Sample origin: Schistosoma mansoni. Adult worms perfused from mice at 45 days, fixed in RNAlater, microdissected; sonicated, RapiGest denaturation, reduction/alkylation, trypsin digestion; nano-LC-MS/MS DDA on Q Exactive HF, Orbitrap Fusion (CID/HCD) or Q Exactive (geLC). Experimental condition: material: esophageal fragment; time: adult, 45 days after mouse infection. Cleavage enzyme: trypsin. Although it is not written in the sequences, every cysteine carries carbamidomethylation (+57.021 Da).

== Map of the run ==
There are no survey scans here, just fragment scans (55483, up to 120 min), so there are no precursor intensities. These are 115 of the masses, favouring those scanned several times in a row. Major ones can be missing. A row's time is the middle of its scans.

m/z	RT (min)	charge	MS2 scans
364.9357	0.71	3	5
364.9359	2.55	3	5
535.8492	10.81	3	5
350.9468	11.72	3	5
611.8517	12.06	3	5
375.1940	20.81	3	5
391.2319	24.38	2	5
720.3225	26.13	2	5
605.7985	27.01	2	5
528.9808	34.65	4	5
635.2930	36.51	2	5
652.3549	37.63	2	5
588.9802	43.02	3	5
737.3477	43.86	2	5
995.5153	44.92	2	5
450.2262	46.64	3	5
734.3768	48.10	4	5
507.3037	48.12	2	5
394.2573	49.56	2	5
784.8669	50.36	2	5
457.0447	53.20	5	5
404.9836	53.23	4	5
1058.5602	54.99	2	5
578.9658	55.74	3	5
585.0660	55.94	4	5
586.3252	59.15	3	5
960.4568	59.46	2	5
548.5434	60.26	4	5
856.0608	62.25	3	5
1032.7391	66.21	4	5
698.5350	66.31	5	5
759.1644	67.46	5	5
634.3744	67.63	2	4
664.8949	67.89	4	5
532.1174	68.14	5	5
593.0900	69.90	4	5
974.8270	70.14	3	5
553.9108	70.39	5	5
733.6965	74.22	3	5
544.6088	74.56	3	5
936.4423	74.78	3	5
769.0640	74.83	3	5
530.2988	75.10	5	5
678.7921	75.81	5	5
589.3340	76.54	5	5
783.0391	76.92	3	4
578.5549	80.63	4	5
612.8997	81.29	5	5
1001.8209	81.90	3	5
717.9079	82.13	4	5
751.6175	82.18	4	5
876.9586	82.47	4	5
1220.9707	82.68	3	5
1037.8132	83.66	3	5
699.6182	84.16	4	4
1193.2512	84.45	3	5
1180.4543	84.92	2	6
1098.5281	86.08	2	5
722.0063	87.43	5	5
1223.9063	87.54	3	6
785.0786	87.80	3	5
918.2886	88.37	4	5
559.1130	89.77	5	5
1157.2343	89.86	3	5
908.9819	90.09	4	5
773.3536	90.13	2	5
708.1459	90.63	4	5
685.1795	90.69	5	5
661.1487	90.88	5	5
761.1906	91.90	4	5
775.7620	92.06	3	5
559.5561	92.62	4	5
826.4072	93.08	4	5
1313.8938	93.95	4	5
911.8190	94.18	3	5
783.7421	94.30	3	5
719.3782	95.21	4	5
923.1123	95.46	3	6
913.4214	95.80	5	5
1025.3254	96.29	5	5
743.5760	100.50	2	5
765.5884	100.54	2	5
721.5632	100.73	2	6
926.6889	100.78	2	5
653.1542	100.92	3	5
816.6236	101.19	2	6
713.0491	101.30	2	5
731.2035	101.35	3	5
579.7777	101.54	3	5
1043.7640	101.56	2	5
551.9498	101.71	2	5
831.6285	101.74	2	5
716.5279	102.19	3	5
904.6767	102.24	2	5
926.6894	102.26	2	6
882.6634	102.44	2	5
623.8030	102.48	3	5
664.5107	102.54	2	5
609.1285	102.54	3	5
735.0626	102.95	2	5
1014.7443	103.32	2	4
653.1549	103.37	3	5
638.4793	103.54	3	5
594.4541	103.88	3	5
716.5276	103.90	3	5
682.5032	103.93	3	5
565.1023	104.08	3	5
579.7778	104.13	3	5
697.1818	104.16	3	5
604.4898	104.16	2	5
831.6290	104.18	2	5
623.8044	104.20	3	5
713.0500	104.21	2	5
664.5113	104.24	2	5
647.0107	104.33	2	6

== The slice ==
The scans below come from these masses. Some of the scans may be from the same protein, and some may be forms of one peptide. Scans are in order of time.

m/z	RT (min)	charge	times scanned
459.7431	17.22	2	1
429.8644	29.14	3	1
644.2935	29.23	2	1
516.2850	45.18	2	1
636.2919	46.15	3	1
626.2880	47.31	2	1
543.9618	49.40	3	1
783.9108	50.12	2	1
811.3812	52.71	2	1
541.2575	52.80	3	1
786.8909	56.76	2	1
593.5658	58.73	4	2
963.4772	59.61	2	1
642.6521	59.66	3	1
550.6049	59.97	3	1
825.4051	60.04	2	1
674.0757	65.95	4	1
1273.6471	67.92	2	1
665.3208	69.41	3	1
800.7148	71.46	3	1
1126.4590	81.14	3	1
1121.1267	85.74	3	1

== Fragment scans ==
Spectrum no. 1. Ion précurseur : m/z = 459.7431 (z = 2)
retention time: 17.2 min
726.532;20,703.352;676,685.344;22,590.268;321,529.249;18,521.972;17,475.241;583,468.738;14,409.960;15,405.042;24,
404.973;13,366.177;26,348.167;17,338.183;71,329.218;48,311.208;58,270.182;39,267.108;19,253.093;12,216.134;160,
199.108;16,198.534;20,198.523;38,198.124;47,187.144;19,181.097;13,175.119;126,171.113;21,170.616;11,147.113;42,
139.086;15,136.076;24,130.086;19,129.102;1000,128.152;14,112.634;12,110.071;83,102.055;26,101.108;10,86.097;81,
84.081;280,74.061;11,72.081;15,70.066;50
Peaks accounted for:
175.119 y1+
338.183 y2+
475.241 y3+
590.268 y4+
703.352 y5+
216.134 b2+
329.218 b3+
685.344 y5-H2O+
198.124 b2-H2O+
199.108 b2-NH3+
311.208 b3-H2O+
253.093 DH internal
366.177 LDH internal
84.081 immonium K-NH3
86.097 immonium L/I
101.108 immonium K
110.071 immonium H
136.076 immonium Y
Candidates, best first: {"SKLDHYR": "99%"}
Source protein: Putative alpha-actinin (A0A3Q0KE94)

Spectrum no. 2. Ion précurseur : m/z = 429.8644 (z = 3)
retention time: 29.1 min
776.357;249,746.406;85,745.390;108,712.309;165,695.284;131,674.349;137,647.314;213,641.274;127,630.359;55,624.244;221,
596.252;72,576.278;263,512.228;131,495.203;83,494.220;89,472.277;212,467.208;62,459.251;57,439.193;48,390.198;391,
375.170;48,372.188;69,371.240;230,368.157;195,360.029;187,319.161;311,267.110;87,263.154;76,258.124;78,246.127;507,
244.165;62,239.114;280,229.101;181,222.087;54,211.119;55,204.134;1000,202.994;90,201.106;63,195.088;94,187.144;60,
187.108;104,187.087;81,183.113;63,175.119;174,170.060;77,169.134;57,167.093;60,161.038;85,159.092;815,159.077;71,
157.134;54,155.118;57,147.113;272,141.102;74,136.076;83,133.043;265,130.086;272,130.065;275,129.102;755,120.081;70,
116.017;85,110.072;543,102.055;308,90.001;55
Peaks accounted for:
147.113 y1+
204.134 y2+
319.161 y3+
390.198 y4+
576.278 y5+
647.314 y6+
776.357 y7+
375.170 b3+
512.228 b4+
641.274 b5+
712.309 b6+
129.102 y1-H2O+
130.086 y1-NH3+
187.108 y2-NH3+
372.188 y4-H2O+
187.087 y4-NH3++
494.220 b4-H2O+
133.043 a1+
246.127 a2+
211.119 TH-CO internal
239.114 TH internal
258.124 AW internal
267.110 HE internal
368.157 THE internal
439.193 THEA internal
102.055 immonium E
110.072 immonium H
159.092 immonium W
Candidates, best first: {"CLTHEAWADGK": "99%"}
Source protein: Putative alpha-actinin (A0A3Q0KE94)

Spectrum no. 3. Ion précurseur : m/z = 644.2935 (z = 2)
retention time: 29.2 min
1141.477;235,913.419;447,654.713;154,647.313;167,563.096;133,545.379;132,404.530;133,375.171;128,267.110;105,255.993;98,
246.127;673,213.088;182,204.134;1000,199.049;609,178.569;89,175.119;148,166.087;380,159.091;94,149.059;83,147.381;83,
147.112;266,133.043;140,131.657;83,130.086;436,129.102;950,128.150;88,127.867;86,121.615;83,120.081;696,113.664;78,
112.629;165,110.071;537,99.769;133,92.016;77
Same neutral mass as scan 2, at another charge and at about the same time. Shared peaks include scan 2's b3+, y1+, y2+ and y6+.
Peaks accounted for:
147.112 y1+
204.134 y2+
647.313 y6+
913.419 y8+
375.171 b3+
1141.477 b10+
129.102 y1-H2O+
130.086 y1-NH3+
133.043 a1+
246.127 a2+
267.110 HE internal
110.071 immonium H
159.091 immonium W
Candidates, best first: {"CLTHEAWADGK": "90%"}
Source protein: Putative alpha-actinin (A0A3Q0KE94)

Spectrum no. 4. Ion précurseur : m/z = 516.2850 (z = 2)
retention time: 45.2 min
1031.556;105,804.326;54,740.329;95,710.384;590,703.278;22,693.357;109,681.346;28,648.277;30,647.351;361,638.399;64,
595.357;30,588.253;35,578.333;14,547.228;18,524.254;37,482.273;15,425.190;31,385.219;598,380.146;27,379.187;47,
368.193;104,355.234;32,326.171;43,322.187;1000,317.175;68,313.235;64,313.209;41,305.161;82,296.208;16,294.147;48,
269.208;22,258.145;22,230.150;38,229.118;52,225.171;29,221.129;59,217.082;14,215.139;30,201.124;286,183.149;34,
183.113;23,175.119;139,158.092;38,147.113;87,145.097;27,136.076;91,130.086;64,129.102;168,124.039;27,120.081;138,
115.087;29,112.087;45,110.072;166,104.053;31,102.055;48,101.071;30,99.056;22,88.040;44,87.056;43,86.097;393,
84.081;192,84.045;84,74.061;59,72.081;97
Peaks accounted for:
175.119 y1+
322.187 y2+
647.351 y5+
385.219 b3+
482.273 b4+
595.357 b5+
710.384 b6+
158.092 y1-NH3+
305.161 y2-NH3+
368.193 b3-NH3+
578.333 b5-NH3+
693.357 b6-NH3+
326.171 LDP internal
86.097 immonium L/I
88.040 immonium D
112.087 immonium R-NH3
120.081 immonium F
Candidates, best first: {"RLDPLDFR": "99%"}
Source protein: Putative alpha-actinin (A0A3Q0KE94)
Looks chimeric with: DLTDYMM[Oxidation]K, charge 2, m/z 516.72; its peaks: y1+ 147.113, b2+ 229.118, y2+ 294.147, y3+ 425.190, y4+ 588.253, y5+ 703.278, y6+ 804.326

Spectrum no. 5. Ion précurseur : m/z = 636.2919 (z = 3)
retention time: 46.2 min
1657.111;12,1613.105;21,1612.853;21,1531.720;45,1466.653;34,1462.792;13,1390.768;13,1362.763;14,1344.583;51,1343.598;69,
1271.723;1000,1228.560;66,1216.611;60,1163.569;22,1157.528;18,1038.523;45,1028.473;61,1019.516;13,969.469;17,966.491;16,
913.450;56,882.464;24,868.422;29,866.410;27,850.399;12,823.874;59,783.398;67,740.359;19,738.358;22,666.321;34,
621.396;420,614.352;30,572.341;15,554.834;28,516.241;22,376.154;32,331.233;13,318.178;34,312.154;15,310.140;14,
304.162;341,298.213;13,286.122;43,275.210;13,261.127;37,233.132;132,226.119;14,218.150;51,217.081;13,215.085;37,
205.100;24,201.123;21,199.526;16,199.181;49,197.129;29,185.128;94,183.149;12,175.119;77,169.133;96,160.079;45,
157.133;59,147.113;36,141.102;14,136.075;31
Peaks accounted for:
175.119 y1+
304.162 y2+
516.241 y4+
1216.611 y10+
666.321 y11++
1531.720 y13+
823.874 y14++
261.127 b2+
376.154 b3+
969.469 y8-NH3+
197.129 b2-CH4SO+
312.154 b3-CH4SO+
233.132 a2+
Candidates, best first: {"M[Oxidation]LDAEDMVNTVRPDER": "90%"}
Source protein: Putative alpha-actinin (A0A3Q0KE94)

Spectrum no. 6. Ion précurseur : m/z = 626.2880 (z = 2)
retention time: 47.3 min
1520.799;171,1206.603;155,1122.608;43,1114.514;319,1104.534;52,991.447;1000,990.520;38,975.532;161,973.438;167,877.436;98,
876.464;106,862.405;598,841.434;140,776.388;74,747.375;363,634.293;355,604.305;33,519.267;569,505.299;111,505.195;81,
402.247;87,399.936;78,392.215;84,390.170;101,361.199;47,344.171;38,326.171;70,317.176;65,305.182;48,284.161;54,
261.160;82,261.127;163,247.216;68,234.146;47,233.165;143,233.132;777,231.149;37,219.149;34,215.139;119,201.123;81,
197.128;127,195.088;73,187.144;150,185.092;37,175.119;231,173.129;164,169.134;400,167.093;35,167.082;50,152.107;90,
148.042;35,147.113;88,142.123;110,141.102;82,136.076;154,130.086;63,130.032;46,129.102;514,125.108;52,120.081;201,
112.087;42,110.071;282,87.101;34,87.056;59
Peaks accounted for:
175.119 y1+
361.199 y2+
519.267 y4+
634.293 y5+
747.375 y6+
862.405 y7+
991.447 y8+
1104.534 y9+
261.127 b2+
390.170 b3+
505.195 b4+
344.171 y2-NH3+
973.438 y8-H2O+
197.128 b2-CH4SO+
326.171 b3-CH4SO+
233.132 a2+
112.087 immonium R-NH3
Candidates, best first: {"M[Oxidation]IEDIDSAWR": "99%"}
Source protein: Putative alpha-actinin (A0A3Q0KE94)

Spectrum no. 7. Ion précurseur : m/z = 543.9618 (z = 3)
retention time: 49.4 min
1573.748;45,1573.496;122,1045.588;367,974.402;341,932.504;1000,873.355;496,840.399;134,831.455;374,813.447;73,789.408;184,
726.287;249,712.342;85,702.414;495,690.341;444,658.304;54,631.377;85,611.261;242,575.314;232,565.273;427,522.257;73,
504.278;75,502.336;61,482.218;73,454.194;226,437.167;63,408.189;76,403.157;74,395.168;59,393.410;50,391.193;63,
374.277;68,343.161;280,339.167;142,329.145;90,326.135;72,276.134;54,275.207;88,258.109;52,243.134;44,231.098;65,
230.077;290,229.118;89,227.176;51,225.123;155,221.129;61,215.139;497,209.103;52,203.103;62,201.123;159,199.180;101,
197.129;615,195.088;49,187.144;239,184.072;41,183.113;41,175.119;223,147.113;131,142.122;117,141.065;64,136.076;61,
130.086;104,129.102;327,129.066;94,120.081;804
Peaks accounted for:
147.113 y1+
275.207 y2+
374.277 y3+
502.336 y4+
631.377 y5+
702.414 y6+
831.455 y7+
932.504 y8+
1045.588 y9+
243.134 b2+
129.102 y1-H2O+
130.086 y1-NH3+
813.447 y7-H2O+
225.123 b2-H2O+
339.167 b3-H2O+
454.194 b4-H2O+
215.139 a2+
329.145 AEQ internal
343.161 LND internal
Candidates, best first: {"ELNDIITEAEQVKK": "99%"}
Source protein: Putative alpha-actinin (A0A3Q0KE94)
Looks chimeric with: HAADLGFQVDALSER, charge 3, m/z 543.60; its peaks: y1+ 175.119, b2+ 209.103, y3+ 391.193, b4+ 395.168, y4+ 504.278, b6+ 565.273, y5+ 575.314, y6+ 690.341, b7+ 712.342, y7+ 789.408, b8+ 840.399

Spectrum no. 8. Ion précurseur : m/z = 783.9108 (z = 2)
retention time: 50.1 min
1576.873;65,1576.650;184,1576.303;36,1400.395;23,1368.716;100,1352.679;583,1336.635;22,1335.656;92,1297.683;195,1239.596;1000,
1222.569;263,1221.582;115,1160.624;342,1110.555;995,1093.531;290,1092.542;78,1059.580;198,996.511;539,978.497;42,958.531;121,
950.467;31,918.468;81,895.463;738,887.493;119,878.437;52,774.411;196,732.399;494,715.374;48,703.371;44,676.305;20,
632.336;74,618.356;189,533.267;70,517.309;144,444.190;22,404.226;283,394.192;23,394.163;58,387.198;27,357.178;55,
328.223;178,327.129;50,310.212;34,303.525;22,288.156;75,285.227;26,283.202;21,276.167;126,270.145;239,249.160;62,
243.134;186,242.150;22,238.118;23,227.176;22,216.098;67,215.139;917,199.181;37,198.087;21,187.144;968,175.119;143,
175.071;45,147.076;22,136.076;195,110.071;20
Peaks accounted for:
175.119 y1+
276.167 y2+
404.226 y3+
517.309 y4+
618.356 y5+
732.399 y6+
895.463 y7+
996.511 y8+
1110.555 y9+
1239.596 y10+
1352.679 y11+
215.139 b2+
328.223 b3+
387.198 y3-NH3+
715.374 y6-NH3+
878.437 y7-NH3+
978.497 y8-H2O+
1092.542 y9-H2O+
1093.531 y9-NH3+
1221.582 y10-H2O+
1222.569 y10-NH3+
1335.656 y11-NH3+
310.212 b3-H2O+
187.144 a2+
198.087 NT-H2O internal
199.181 LL-CO internal
216.098 NT internal
227.176 LL internal
242.150 LQ internal
243.134 LE internal
357.178 LEN internal
136.076 immonium Y
Candidates, best first: {"TLLENTYNTLQTR": "99%"}
Source protein: Putative alpha-actinin (A0A3Q0KE94)

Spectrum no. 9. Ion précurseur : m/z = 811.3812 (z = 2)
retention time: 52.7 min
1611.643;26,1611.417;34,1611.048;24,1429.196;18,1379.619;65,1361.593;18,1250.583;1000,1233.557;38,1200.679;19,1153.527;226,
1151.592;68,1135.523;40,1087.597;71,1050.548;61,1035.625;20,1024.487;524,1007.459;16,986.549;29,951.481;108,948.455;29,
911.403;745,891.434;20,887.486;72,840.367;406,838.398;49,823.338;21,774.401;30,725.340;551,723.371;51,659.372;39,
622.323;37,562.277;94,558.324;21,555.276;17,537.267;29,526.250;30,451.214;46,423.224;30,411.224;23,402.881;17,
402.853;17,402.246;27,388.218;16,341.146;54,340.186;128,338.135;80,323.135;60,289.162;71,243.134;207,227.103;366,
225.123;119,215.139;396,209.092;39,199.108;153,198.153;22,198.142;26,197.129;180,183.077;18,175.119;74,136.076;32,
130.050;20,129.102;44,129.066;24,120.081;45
Peaks accounted for:
175.119 y1+
289.162 y2+
402.246 y3+
562.277 y4+
725.340 y5+
840.367 y6+
911.403 y7+
1024.487 y8+
1153.527 y9+
1250.583 y10+
1379.619 y11+
243.134 b2+
823.338 y6-NH3+
1007.459 y8-NH3+
1135.523 y9-H2O+
1233.557 y10-NH3+
225.123 b2-H2O+
451.214 b4-H2O+
215.139 a2+
199.108 EP-CO internal
209.092 EP-H2O internal
227.103 EP internal
340.186 LEP internal
411.224 PELA internal
526.250 PELAD internal
136.076 immonium Y
Candidates, best first: {"ELEPELADYCINR": "99%"}
Source protein: Putative alpha-actinin (A0A3Q0KE94)

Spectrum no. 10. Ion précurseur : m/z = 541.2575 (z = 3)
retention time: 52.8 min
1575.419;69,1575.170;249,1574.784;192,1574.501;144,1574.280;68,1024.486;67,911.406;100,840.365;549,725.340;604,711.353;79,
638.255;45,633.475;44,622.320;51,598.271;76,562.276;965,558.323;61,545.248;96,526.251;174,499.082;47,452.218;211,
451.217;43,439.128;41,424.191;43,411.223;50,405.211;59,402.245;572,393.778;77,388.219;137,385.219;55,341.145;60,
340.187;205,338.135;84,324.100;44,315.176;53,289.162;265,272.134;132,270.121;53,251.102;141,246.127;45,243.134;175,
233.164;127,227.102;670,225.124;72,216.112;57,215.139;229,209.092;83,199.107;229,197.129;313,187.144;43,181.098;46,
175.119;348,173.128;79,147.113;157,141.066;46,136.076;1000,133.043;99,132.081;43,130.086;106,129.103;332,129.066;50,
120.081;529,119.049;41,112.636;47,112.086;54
Same neutral mass as scan 9, at another charge and at about the same time. The peaks in common include that scan's y1+, y2+, y3+, y4+, y5+, y6+, y7+ and y8+.
Peaks accounted for:
175.119 y1+
289.162 y2+
402.245 y3+
562.276 y4+
725.340 y5+
840.365 y6+
911.406 y7+
1024.486 y8+
243.134 b2+
598.271 b5+
711.353 b6+
272.134 y2-NH3+
385.219 y3-NH3+
545.248 y4-NH3+
225.124 b2-H2O+
451.217 b4-H2O+
215.139 a2+
199.107 EP-CO internal
209.092 EP-H2O internal
227.102 EP internal
324.100 YC internal
340.187 LEP internal
411.223 PELA internal
439.128 DYC internal
526.251 PELAD internal
112.086 immonium R-NH3
133.043 immonium C(cam)
136.076 immonium Y
Candidates, best first: {"ELEPELADYCINR": "99%"}
Source protein: Putative alpha-actinin (A0A3Q0KE94)

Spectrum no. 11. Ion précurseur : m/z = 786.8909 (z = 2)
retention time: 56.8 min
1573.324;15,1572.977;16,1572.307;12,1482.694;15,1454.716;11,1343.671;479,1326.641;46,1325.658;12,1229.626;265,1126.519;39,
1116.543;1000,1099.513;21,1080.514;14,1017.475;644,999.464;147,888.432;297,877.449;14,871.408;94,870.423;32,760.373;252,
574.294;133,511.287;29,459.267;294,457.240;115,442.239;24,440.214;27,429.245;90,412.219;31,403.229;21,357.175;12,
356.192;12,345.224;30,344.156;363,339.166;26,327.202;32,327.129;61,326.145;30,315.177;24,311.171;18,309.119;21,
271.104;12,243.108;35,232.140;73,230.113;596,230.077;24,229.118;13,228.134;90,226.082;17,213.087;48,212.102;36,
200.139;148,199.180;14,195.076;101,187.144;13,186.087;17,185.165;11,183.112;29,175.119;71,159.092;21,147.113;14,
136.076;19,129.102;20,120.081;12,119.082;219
Peaks accounted for:
175.119 y1+
232.140 y2+
345.224 y3+
459.267 y4+
574.294 y5+
760.373 y6+
888.432 y7+
1017.475 y8+
1116.543 y9+
1229.626 y10+
1343.671 y11+
230.113 b2+
344.156 b3+
457.240 b4+
442.239 y4-NH3+
870.423 y7-H2O+
871.408 y7-NH3+
999.464 y8-H2O+
1099.513 y9-NH3+
1325.658 y11-H2O+
1326.641 y11-NH3+
212.102 b2-H2O+
213.087 b2-NH3+
326.145 b3-H2O+
327.129 b3-NH3+
440.214 b4-NH3+
429.245 a4+
200.139 NI-CO internal
228.134 NI internal
229.118 VE internal
230.077 DN internal
243.108 QN internal
327.202 NIV internal
339.166 VEQ-H2O internal
356.192 QNI internal
357.175 VEQ internal
159.092 immonium W
Candidates, best first: {"TQNIVEQWDNLGR": "99%"}
Source protein: Putative alpha-actinin (A0A3Q0KE94)

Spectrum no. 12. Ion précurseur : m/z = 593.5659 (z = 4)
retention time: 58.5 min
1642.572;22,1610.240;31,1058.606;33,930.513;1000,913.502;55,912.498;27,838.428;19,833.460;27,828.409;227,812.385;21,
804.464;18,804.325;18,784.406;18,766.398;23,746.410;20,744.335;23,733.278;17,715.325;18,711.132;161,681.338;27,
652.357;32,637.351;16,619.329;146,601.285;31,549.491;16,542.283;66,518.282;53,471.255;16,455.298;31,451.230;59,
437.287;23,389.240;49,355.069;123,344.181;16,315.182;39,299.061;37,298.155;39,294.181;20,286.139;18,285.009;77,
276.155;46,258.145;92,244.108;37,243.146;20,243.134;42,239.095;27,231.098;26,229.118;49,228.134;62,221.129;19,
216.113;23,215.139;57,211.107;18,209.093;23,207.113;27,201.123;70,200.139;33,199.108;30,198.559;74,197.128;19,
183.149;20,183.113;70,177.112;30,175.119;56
Peaks accounted for:
276.155 y2+
389.240 y3+
518.282 y4+
619.329 y5+
833.460 y7+
930.513 y8+
1058.606 y9+
228.134 b2+
455.298 b4+
828.409 b7+
471.255 b8++
258.145 y2-H2O+
912.498 y8-H2O+
211.107 b2-NH3+
437.287 b4-H2O+
200.139 a2+
197.128 TI-H2O internal
199.108 PT internal
201.123 VE-CO internal
215.139 TI internal
216.113 GW-CO internal
229.118 VE internal
231.098 TE internal
243.134 LE internal
243.146 NK internal
244.108 GW internal
315.182 WK internal
344.181 ITE internal
542.283 PTITE internal
Candidates, best first: {"LNKVEEDLEGWKPTITELEK": "99%"}
Source protein: Putative alpha-actinin (A0A3Q0KE94)

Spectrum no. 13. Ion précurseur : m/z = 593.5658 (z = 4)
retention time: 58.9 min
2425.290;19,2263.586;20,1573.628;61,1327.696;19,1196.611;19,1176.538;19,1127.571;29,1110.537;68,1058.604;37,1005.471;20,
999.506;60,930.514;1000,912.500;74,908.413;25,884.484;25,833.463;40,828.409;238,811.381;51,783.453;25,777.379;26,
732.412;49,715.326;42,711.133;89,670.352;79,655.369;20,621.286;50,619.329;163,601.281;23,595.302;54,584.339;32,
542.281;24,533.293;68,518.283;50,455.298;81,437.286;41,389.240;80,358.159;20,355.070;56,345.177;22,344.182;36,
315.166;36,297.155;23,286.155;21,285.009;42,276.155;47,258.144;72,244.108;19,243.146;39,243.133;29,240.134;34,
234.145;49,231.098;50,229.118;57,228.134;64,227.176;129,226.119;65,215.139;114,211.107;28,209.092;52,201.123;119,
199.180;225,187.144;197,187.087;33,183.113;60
Same precursor as scan 12 and at about the same time. Recurring here: that scan's b7+, y2+, y3+, y4+, y5+, y7+, y8+ and y9+.
Peaks accounted for:
276.155 y2+
389.240 y3+
518.283 y4+
619.329 y5+
732.412 y6+
833.463 y7+
930.514 y8+
1058.604 y9+
228.134 b2+
455.298 b4+
584.339 b5+
828.409 b7+
258.144 y2-H2O+
912.500 y8-H2O+
999.506 y17-H2O++
211.107 b2-NH3+
437.286 b4-H2O+
811.381 b7-NH3+
1110.537 b10-NH3+
187.144 TI-CO internal
201.123 VE-CO internal
215.139 TI internal
229.118 VE internal
231.098 TE internal
243.133 LE internal
243.146 NK internal
244.108 GW internal
344.182 ITE internal
358.159 VEE internal
542.281 PTITE internal
655.369 PTITEL internal
Candidates, best first: {"LNKVEEDLEGWKPTITELEK": "99%"}
Source protein: Putative alpha-actinin (A0A3Q0KE94)

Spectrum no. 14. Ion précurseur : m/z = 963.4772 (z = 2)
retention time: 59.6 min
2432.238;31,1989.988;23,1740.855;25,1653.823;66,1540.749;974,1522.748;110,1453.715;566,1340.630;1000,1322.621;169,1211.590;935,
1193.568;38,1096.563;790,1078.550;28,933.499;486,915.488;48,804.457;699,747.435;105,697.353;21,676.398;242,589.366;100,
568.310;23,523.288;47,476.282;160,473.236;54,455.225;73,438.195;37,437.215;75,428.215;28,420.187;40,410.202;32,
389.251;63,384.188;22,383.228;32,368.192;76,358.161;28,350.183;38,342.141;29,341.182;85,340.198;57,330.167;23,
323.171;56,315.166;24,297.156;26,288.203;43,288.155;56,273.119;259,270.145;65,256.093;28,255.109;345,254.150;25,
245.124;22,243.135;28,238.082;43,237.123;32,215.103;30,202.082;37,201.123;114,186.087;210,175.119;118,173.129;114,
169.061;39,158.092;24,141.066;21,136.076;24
Peaks accounted for:
175.119 y1+
288.203 y2+
389.251 y3+
476.282 y4+
589.366 y5+
676.398 y6+
747.435 y7+
804.457 y8+
933.499 y9+
1096.563 y10+
1211.590 y11+
1340.630 y12+
1453.715 y13+
1540.749 y14+
1653.823 y15+
1740.855 y16+
186.087 b2+
273.119 b3+
473.236 b5+
915.488 y9-H2O+
1078.550 y10-H2O+
1193.568 y11-H2O+
1322.621 y12-H2O+
1522.748 y14-H2O+
169.061 b2-NH3+
255.109 b3-H2O+
256.093 b3-NH3+
368.192 b4-H2O+
455.225 b5-H2O+
568.310 b6-H2O+
697.353 b7-H2O+
158.092 a2+
245.124 a3+
173.129 SL-CO internal
201.123 SL internal
202.082 NS internal
243.135 LE internal
270.145 SLS-H2O internal
288.155 SLS internal
297.156 NSL-H2O internal
315.166 NSL internal
330.167 SLE internal
358.161 LED internal
136.076 immonium Y
Candidates, best first: {"ANSLSLEDYEGASLSTLR": "99%"}
Source protein: Putative alpha-actinin (A0A3Q0KE94)

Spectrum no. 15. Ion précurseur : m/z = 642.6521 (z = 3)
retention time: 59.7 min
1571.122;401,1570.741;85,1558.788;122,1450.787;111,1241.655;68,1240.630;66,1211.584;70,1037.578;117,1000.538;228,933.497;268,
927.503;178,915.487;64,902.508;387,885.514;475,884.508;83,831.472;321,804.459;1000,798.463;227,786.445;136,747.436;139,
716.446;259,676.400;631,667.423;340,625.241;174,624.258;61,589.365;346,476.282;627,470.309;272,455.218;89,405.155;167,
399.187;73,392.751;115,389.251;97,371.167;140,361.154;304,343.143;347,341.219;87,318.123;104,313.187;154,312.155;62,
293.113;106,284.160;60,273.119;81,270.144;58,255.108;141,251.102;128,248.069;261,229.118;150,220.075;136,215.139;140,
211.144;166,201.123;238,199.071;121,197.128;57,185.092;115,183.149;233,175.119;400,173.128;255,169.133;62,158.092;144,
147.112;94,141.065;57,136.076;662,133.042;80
Same neutral mass as scan 14, at another charge and at about the same time. Recurring here: scan 14's y3+, y4+, y5+, y6+, y7+, y8+, y9+ and y11+.
Peaks accounted for:
175.119 y1+
389.251 y3+
476.282 y4+
589.365 y5+
676.400 y6+
747.436 y7+
804.459 y8+
933.497 y9+
1211.584 y11+
273.119 b3+
786.445 y8-H2O+
915.487 y9-H2O+
255.108 b3-H2O+
158.092 a2+
136.076 immonium Y
Candidates, best first: {"ANSLSLEDYEGASLSTLR": "99%"}
Source protein: Putative alpha-actinin (A0A3Q0KE94)
Looks chimeric with: CSLLPLSNHADFVPVVR, charge 3, m/z 642.01; its peaks: b2+ 248.069, b3+ 361.154, y4+ 470.309, y6+ 716.446, y7+ 831.472, y8+ 902.508, y13+ 1450.787

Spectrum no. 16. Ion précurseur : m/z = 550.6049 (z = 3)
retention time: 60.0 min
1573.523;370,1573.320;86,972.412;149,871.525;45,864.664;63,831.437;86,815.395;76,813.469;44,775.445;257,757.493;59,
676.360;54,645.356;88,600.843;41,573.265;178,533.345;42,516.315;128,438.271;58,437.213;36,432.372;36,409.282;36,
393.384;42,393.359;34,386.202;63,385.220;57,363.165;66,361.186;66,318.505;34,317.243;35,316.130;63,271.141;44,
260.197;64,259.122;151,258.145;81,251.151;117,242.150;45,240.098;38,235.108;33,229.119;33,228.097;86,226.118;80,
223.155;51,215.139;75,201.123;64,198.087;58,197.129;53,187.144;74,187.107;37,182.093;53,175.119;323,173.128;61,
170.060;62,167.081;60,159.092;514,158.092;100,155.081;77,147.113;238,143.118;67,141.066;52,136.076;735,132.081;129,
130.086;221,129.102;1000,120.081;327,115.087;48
Peaks accounted for:
147.113 y1+
516.315 y4+
645.356 y5+
831.437 y6+
363.165 b3+
129.102 y1-H2O+
130.086 y1-NH3+
258.145 y2-NH3+
385.220 y3-H2O+
386.202 y3-NH3+
182.093 b2-H2O+
573.265 b5-H2O+
136.076 immonium Y
159.092 immonium W
Candidates, best first: {"QAYLDPMWEIQQK": "90%"}
Source protein: Putative alpha-actinin (A0A3Q0KE94)

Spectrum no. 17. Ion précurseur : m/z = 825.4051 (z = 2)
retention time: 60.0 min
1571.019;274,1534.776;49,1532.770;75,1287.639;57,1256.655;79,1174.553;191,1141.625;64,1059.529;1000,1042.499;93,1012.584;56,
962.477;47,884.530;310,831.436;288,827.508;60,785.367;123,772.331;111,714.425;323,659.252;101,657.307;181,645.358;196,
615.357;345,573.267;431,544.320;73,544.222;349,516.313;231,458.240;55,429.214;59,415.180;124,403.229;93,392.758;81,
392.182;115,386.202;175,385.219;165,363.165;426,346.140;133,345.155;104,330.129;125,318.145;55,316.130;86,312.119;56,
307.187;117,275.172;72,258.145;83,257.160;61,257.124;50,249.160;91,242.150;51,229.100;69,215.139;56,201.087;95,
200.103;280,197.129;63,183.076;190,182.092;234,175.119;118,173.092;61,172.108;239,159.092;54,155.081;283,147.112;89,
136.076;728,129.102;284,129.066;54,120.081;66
The same neutral mass as scan 16, in a different charge state and at about the same time. The peaks in common include that scan's b3+, y1+, y4+, y5+ and y6+.
Peaks accounted for:
147.112 y1+
275.172 y2+
403.229 y3+
516.313 y4+
645.358 y5+
831.436 y6+
962.477 y7+
1059.529 y8+
1174.553 y9+
1287.639 y10+
200.103 b2+
363.165 b3+
129.102 y1-H2O+
257.160 y2-H2O+
258.145 y2-NH3+
385.219 y3-H2O+
386.202 y3-NH3+
1042.499 y8-NH3+
182.092 b2-H2O+
183.076 b2-NH3+
345.155 b3-H2O+
346.140 b3-NH3+
458.240 b4-H2O+
573.267 b5-H2O+
172.108 a2+
229.100 PM internal
242.150 IQ internal
257.124 QQ internal
316.130 WE internal
392.182 YLD internal
415.180 PMW internal
429.214 WEI internal
544.222 PMWE internal
657.307 PMWEI internal
785.367 PMWEIQ internal
136.076 immonium Y
159.092 immonium W
Candidates, best first: {"QAYLDPMWEIQQK": "99%"}
Source protein: Putative alpha-actinin (A0A3Q0KE94)
Looks chimeric with: EAEIGGLSGKFEDEQGLVAQLQR, charge 3, m/z 825.42; its peaks: y1+ 175.119, b2+ 201.087, b3+ 330.129, y4+ 544.320, y5+ 615.357, y6+ 714.425, y7+ 827.508, y8+ 884.530, y9+ 1012.584, y10+ 1141.625, y11+ 1256.655, y13+ 1532.770

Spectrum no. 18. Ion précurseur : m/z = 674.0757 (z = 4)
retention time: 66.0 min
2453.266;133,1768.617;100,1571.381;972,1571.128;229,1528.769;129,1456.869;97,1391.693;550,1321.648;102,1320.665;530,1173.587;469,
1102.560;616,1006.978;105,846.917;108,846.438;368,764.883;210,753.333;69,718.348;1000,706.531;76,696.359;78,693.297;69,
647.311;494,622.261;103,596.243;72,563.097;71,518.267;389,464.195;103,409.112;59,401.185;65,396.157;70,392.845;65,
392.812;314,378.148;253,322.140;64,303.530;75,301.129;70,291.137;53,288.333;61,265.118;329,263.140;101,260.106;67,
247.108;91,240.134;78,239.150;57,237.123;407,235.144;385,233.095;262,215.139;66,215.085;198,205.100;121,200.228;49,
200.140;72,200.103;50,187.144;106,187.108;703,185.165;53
Peaks accounted for:
518.267 y5+
647.311 y6+
718.348 y7+
846.438 y8+
1102.560 y11+
1173.587 y12+
1320.665 y13+
1391.693 y14+
696.359 y14++
1528.769 y15+
764.883 y15++
1006.978 y19++
187.108 b2+
401.185 b4-H2O+
200.103 AQ internal
200.140 KA internal
205.100 MT-CO internal
215.085 MT-H2O internal
233.095 MT internal
235.144 YV-CO internal
237.123 TY-CO internal
247.108 TY-H2O internal
263.140 YV internal
265.118 TY internal
301.129 YH internal
322.140 SAY internal
378.148 MTY-H2O internal
396.157 MTY internal
464.195 YYH internal
Candidates, best first: {"SVMTYVSAYYHAFAGAQKAESAANR": "90%"}
Source protein: Putative alpha-actinin (A0A3Q0KE94)

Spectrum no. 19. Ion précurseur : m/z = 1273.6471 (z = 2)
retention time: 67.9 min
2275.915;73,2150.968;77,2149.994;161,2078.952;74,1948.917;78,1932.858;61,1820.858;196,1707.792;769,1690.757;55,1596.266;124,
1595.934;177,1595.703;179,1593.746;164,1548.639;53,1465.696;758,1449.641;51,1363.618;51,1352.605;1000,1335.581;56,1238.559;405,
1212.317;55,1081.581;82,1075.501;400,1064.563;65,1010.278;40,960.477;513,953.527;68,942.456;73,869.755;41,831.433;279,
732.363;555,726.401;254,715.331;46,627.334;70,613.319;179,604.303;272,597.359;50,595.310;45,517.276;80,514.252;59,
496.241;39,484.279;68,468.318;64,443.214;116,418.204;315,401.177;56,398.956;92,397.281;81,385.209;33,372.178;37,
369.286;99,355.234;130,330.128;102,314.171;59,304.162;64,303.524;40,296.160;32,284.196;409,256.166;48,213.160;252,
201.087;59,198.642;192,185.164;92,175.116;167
Peaks accounted for:
175.116 y1+
304.162 y2+
418.204 y3+
517.276 y4+
604.303 y5+
732.363 y6+
831.433 y7+
960.477 y8+
1075.501 y9+
1238.559 y10+
1352.605 y11+
1465.696 y12+
1593.746 y13+
1707.792 y14+
1820.858 y15+
2078.952 y17+
2149.994 y18+
213.160 b2+
284.196 b3+
397.281 b4+
468.318 b5+
597.359 b6+
726.401 b7+
953.527 b9+
1081.581 b10+
401.177 y3-NH3+
715.331 y6-NH3+
942.456 y8-H2O+
1335.581 y11-NH3+
1690.757 y14-NH3+
1064.563 b10-NH3+
185.164 a2+
369.286 a4+
201.087 AE internal
256.166 AIA internal
296.160 IAE-H2O internal
314.171 IAE internal
330.128 AEE internal
355.234 VAIA internal
372.178 EEL internal
385.209 AIAE internal
443.214 IAEE internal
Candidates, best first: {"IVAIAEELNQLNYDEVQSVNER": "99%"}
Source protein: Putative alpha-actinin (A0A3Q0KE94)

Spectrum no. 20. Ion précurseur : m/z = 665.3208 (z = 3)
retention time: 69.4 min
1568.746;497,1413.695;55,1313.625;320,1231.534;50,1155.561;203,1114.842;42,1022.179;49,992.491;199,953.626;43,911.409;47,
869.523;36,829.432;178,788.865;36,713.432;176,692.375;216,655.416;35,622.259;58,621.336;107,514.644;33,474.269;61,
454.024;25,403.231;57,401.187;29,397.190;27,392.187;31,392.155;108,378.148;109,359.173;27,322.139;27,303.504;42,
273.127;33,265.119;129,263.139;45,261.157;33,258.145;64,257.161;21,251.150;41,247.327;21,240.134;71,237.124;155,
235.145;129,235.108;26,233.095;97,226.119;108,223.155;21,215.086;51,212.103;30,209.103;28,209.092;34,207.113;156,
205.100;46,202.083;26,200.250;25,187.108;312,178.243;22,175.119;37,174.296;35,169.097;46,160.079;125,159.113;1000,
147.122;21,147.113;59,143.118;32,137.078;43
Relative to scan 18, this peptide measures about 699.33 Da lighter. Recurring here: that scan's b2+. Moved by the same mass: scan 18's y11+ to 403.231 (y4+ here), y13+ to 621.336 (y6+ here), y14+ to 692.375 (y7+ here), y15+ to 829.432 (y8+ here).
Peaks accounted for:
147.113 y1+
403.231 y4+
474.269 y5+
621.336 y6+
692.375 y7+
829.432 y8+
992.491 y9+
1155.561 y10+
1313.625 y12+
187.108 b2+
257.161 y2-H2O+
258.145 y2-NH3+
169.097 b2-H2O+
401.187 b4-H2O+
159.113 a2+
205.100 MT-CO internal
207.113 AY-CO internal
209.103 HA internal
215.086 MT-H2O internal
233.095 MT internal
235.108 AY internal
235.145 YV-CO internal
237.124 TY-CO internal
263.139 YV internal
265.119 TY internal
322.139 SAY internal
Candidates, best first: {"SVMTYVSAYYHAFAGAQK": "99%"}
Source protein: Putative alpha-actinin (A0A3Q0KE94)

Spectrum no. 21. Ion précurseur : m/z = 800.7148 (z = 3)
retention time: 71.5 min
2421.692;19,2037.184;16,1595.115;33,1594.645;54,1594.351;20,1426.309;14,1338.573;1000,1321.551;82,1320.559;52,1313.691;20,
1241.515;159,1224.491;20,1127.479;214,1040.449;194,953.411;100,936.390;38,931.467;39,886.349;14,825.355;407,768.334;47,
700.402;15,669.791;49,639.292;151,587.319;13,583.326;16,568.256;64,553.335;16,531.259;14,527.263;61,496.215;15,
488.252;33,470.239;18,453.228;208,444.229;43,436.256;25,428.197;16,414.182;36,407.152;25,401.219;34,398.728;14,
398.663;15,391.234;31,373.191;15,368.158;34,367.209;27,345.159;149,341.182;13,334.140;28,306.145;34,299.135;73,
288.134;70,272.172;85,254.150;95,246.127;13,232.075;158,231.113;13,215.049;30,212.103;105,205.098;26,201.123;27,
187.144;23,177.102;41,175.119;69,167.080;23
Peaks accounted for:
175.119 y1+
453.228 y3+
568.256 y4+
639.292 y5+
768.334 y6+
825.355 y7+
953.411 y8+
1040.449 y9+
1127.479 y10+
1241.515 y11+
1338.573 y12+
669.791 y12++
232.075 b2+
345.159 b3+
444.229 b4+
531.259 b5+
936.390 y8-NH3+
1224.491 y11-NH3+
1320.559 y12-H2O+
1321.551 y12-NH3+
931.467 b9-H2O+
177.102 GF-CO internal
201.123 SL internal
205.098 GF internal
212.103 PN internal
288.134 GFT-H2O internal
299.135 PNS internal
306.145 GFT internal
334.140 ADF internal
373.191 CLV internal
Candidates, best first: {"ACLVSLGFTIPNSSQGEADFMR": "99%"}
Source protein: Putative alpha-actinin (A0A3Q0KE94)

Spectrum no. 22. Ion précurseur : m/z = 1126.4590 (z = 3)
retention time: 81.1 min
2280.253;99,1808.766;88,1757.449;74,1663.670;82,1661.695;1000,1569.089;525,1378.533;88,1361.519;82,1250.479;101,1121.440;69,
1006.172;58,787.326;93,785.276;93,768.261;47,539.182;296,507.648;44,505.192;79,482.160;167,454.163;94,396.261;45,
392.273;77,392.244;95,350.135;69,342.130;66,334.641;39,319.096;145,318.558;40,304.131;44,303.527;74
Peaks accounted for:
1121.440 y8+
1250.479 y9+
1378.533 y10+
1661.695 y13+
1808.766 y14+
319.096 b2+
482.160 b3+
539.182 b4+
1361.519 y10-NH3+
785.276 b6-H2O+
454.163 a3+
342.130 PDE internal
350.135 EYG internal
505.192 YPDE internal
Candidates, best first: {"[Acetyl]-M[Oxidation]EYGYTVYPDEYFPSVQEEEEEEWDR": "90%"}
Source protein: Putative alpha-actinin (A0A3Q0KE94)

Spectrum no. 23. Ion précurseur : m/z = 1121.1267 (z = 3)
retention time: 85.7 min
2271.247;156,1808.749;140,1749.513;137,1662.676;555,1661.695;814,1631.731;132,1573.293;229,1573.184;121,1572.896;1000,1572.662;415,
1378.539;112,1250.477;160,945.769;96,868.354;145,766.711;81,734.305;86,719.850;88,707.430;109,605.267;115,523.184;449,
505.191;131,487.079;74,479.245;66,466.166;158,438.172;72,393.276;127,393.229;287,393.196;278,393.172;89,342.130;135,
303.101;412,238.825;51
Against scan 22, this peptide measures about 16.00 Da lighter. Recurring here: scan 22's y9+, y10+, y13+ and y14+. Shifted by that mass: that scan's b2+ to 303.101, b3+ to 466.166, b4+ to 523.184.
Peaks accounted for:
605.267 y4+
734.305 y5+
1250.477 y9+
1378.539 y10+
1661.695 y13+
1808.749 y14+
303.101 b2+
466.166 b3+
523.184 b4+
868.354 b7-H2O+
438.172 a3+
342.130 PDE internal
505.191 YPDE internal
Candidates, best first: {"[Acetyl]-MEYGYTVYPDEYFPSVQEEEEEEWDR": "90%"}
Source protein: Putative alpha-actinin (A0A3Q0KE94)

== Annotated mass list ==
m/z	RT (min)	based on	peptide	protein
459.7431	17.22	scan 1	SKLDHYR	Putative alpha-actinin (A0A3Q0KE94)
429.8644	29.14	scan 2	CLTHEAWADGK	Putative alpha-actinin (A0A3Q0KE94)
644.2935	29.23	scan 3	CLTHEAWADGK	Putative alpha-actinin (A0A3Q0KE94)
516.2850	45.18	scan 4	RLDPLDFR	Putative alpha-actinin (A0A3Q0KE94)
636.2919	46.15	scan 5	M[Oxidation]LDAEDMVNTVRPDER	Putative alpha-actinin (A0A3Q0KE94)
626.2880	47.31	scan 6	M[Oxidation]IEDIDSAWR	Putative alpha-actinin (A0A3Q0KE94)
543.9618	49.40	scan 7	ELNDIITEAEQVKK	Putative alpha-actinin (A0A3Q0KE94)
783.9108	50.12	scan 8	TLLENTYNTLQTR	Putative alpha-actinin (A0A3Q0KE94)
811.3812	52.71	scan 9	ELEPELADYCINR	Putative alpha-actinin (A0A3Q0KE94)
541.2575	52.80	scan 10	ELEPELADYCINR	Putative alpha-actinin (A0A3Q0KE94)
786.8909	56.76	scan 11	TQNIVEQWDNLGR	Putative alpha-actinin (A0A3Q0KE94)
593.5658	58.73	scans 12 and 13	LNKVEEDLEGWKPTITELEK	Putative alpha-actinin (A0A3Q0KE94)
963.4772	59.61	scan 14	ANSLSLEDYEGASLSTLR	Putative alpha-actinin (A0A3Q0KE94)
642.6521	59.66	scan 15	ANSLSLEDYEGASLSTLR	Putative alpha-actinin (A0A3Q0KE94)
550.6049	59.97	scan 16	QAYLDPMWEIQQK	Putative alpha-actinin (A0A3Q0KE94)
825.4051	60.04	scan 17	QAYLDPMWEIQQK	Putative alpha-actinin (A0A3Q0KE94)
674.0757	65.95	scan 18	SVMTYVSAYYHAFAGAQKAESAANR	Putative alpha-actinin (A0A3Q0KE94)
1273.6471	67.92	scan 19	IVAIAEELNQLNYDEVQSVNER	Putative alpha-actinin (A0A3Q0KE94)
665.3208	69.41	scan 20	SVMTYVSAYYHAFAGAQK	Putative alpha-actinin (A0A3Q0KE94)
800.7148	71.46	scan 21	ACLVSLGFTIPNSSQGEADFMR	Putative alpha-actinin (A0A3Q0KE94)
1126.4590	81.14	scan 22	[Acetyl]-M[Oxidation]EYGYTVYPDEYFPSVQEEEEEEWDR	Putative alpha-actinin (A0A3Q0KE94)
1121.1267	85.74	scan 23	[Acetyl]-MEYGYTVYPDEYFPSVQEEEEEEWDR	Putative alpha-actinin (A0A3Q0KE94)

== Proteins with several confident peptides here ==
- Scans 1, 2, 3, 4, 5, 6, 7, 8, 9, 10, 11, 12, 13, 14, 15, 16, 17, 18, 19, 20, 21, 22 and 23: 17 peptides of Putative alpha-actinin (A0A3Q0KE94). These scans cover residues 1-39, 226-266, 316-322, 337-349, 365-374, 408-436, 459-493, 569-582, 677-696, 771-800 and 857-869 of its 899 residues.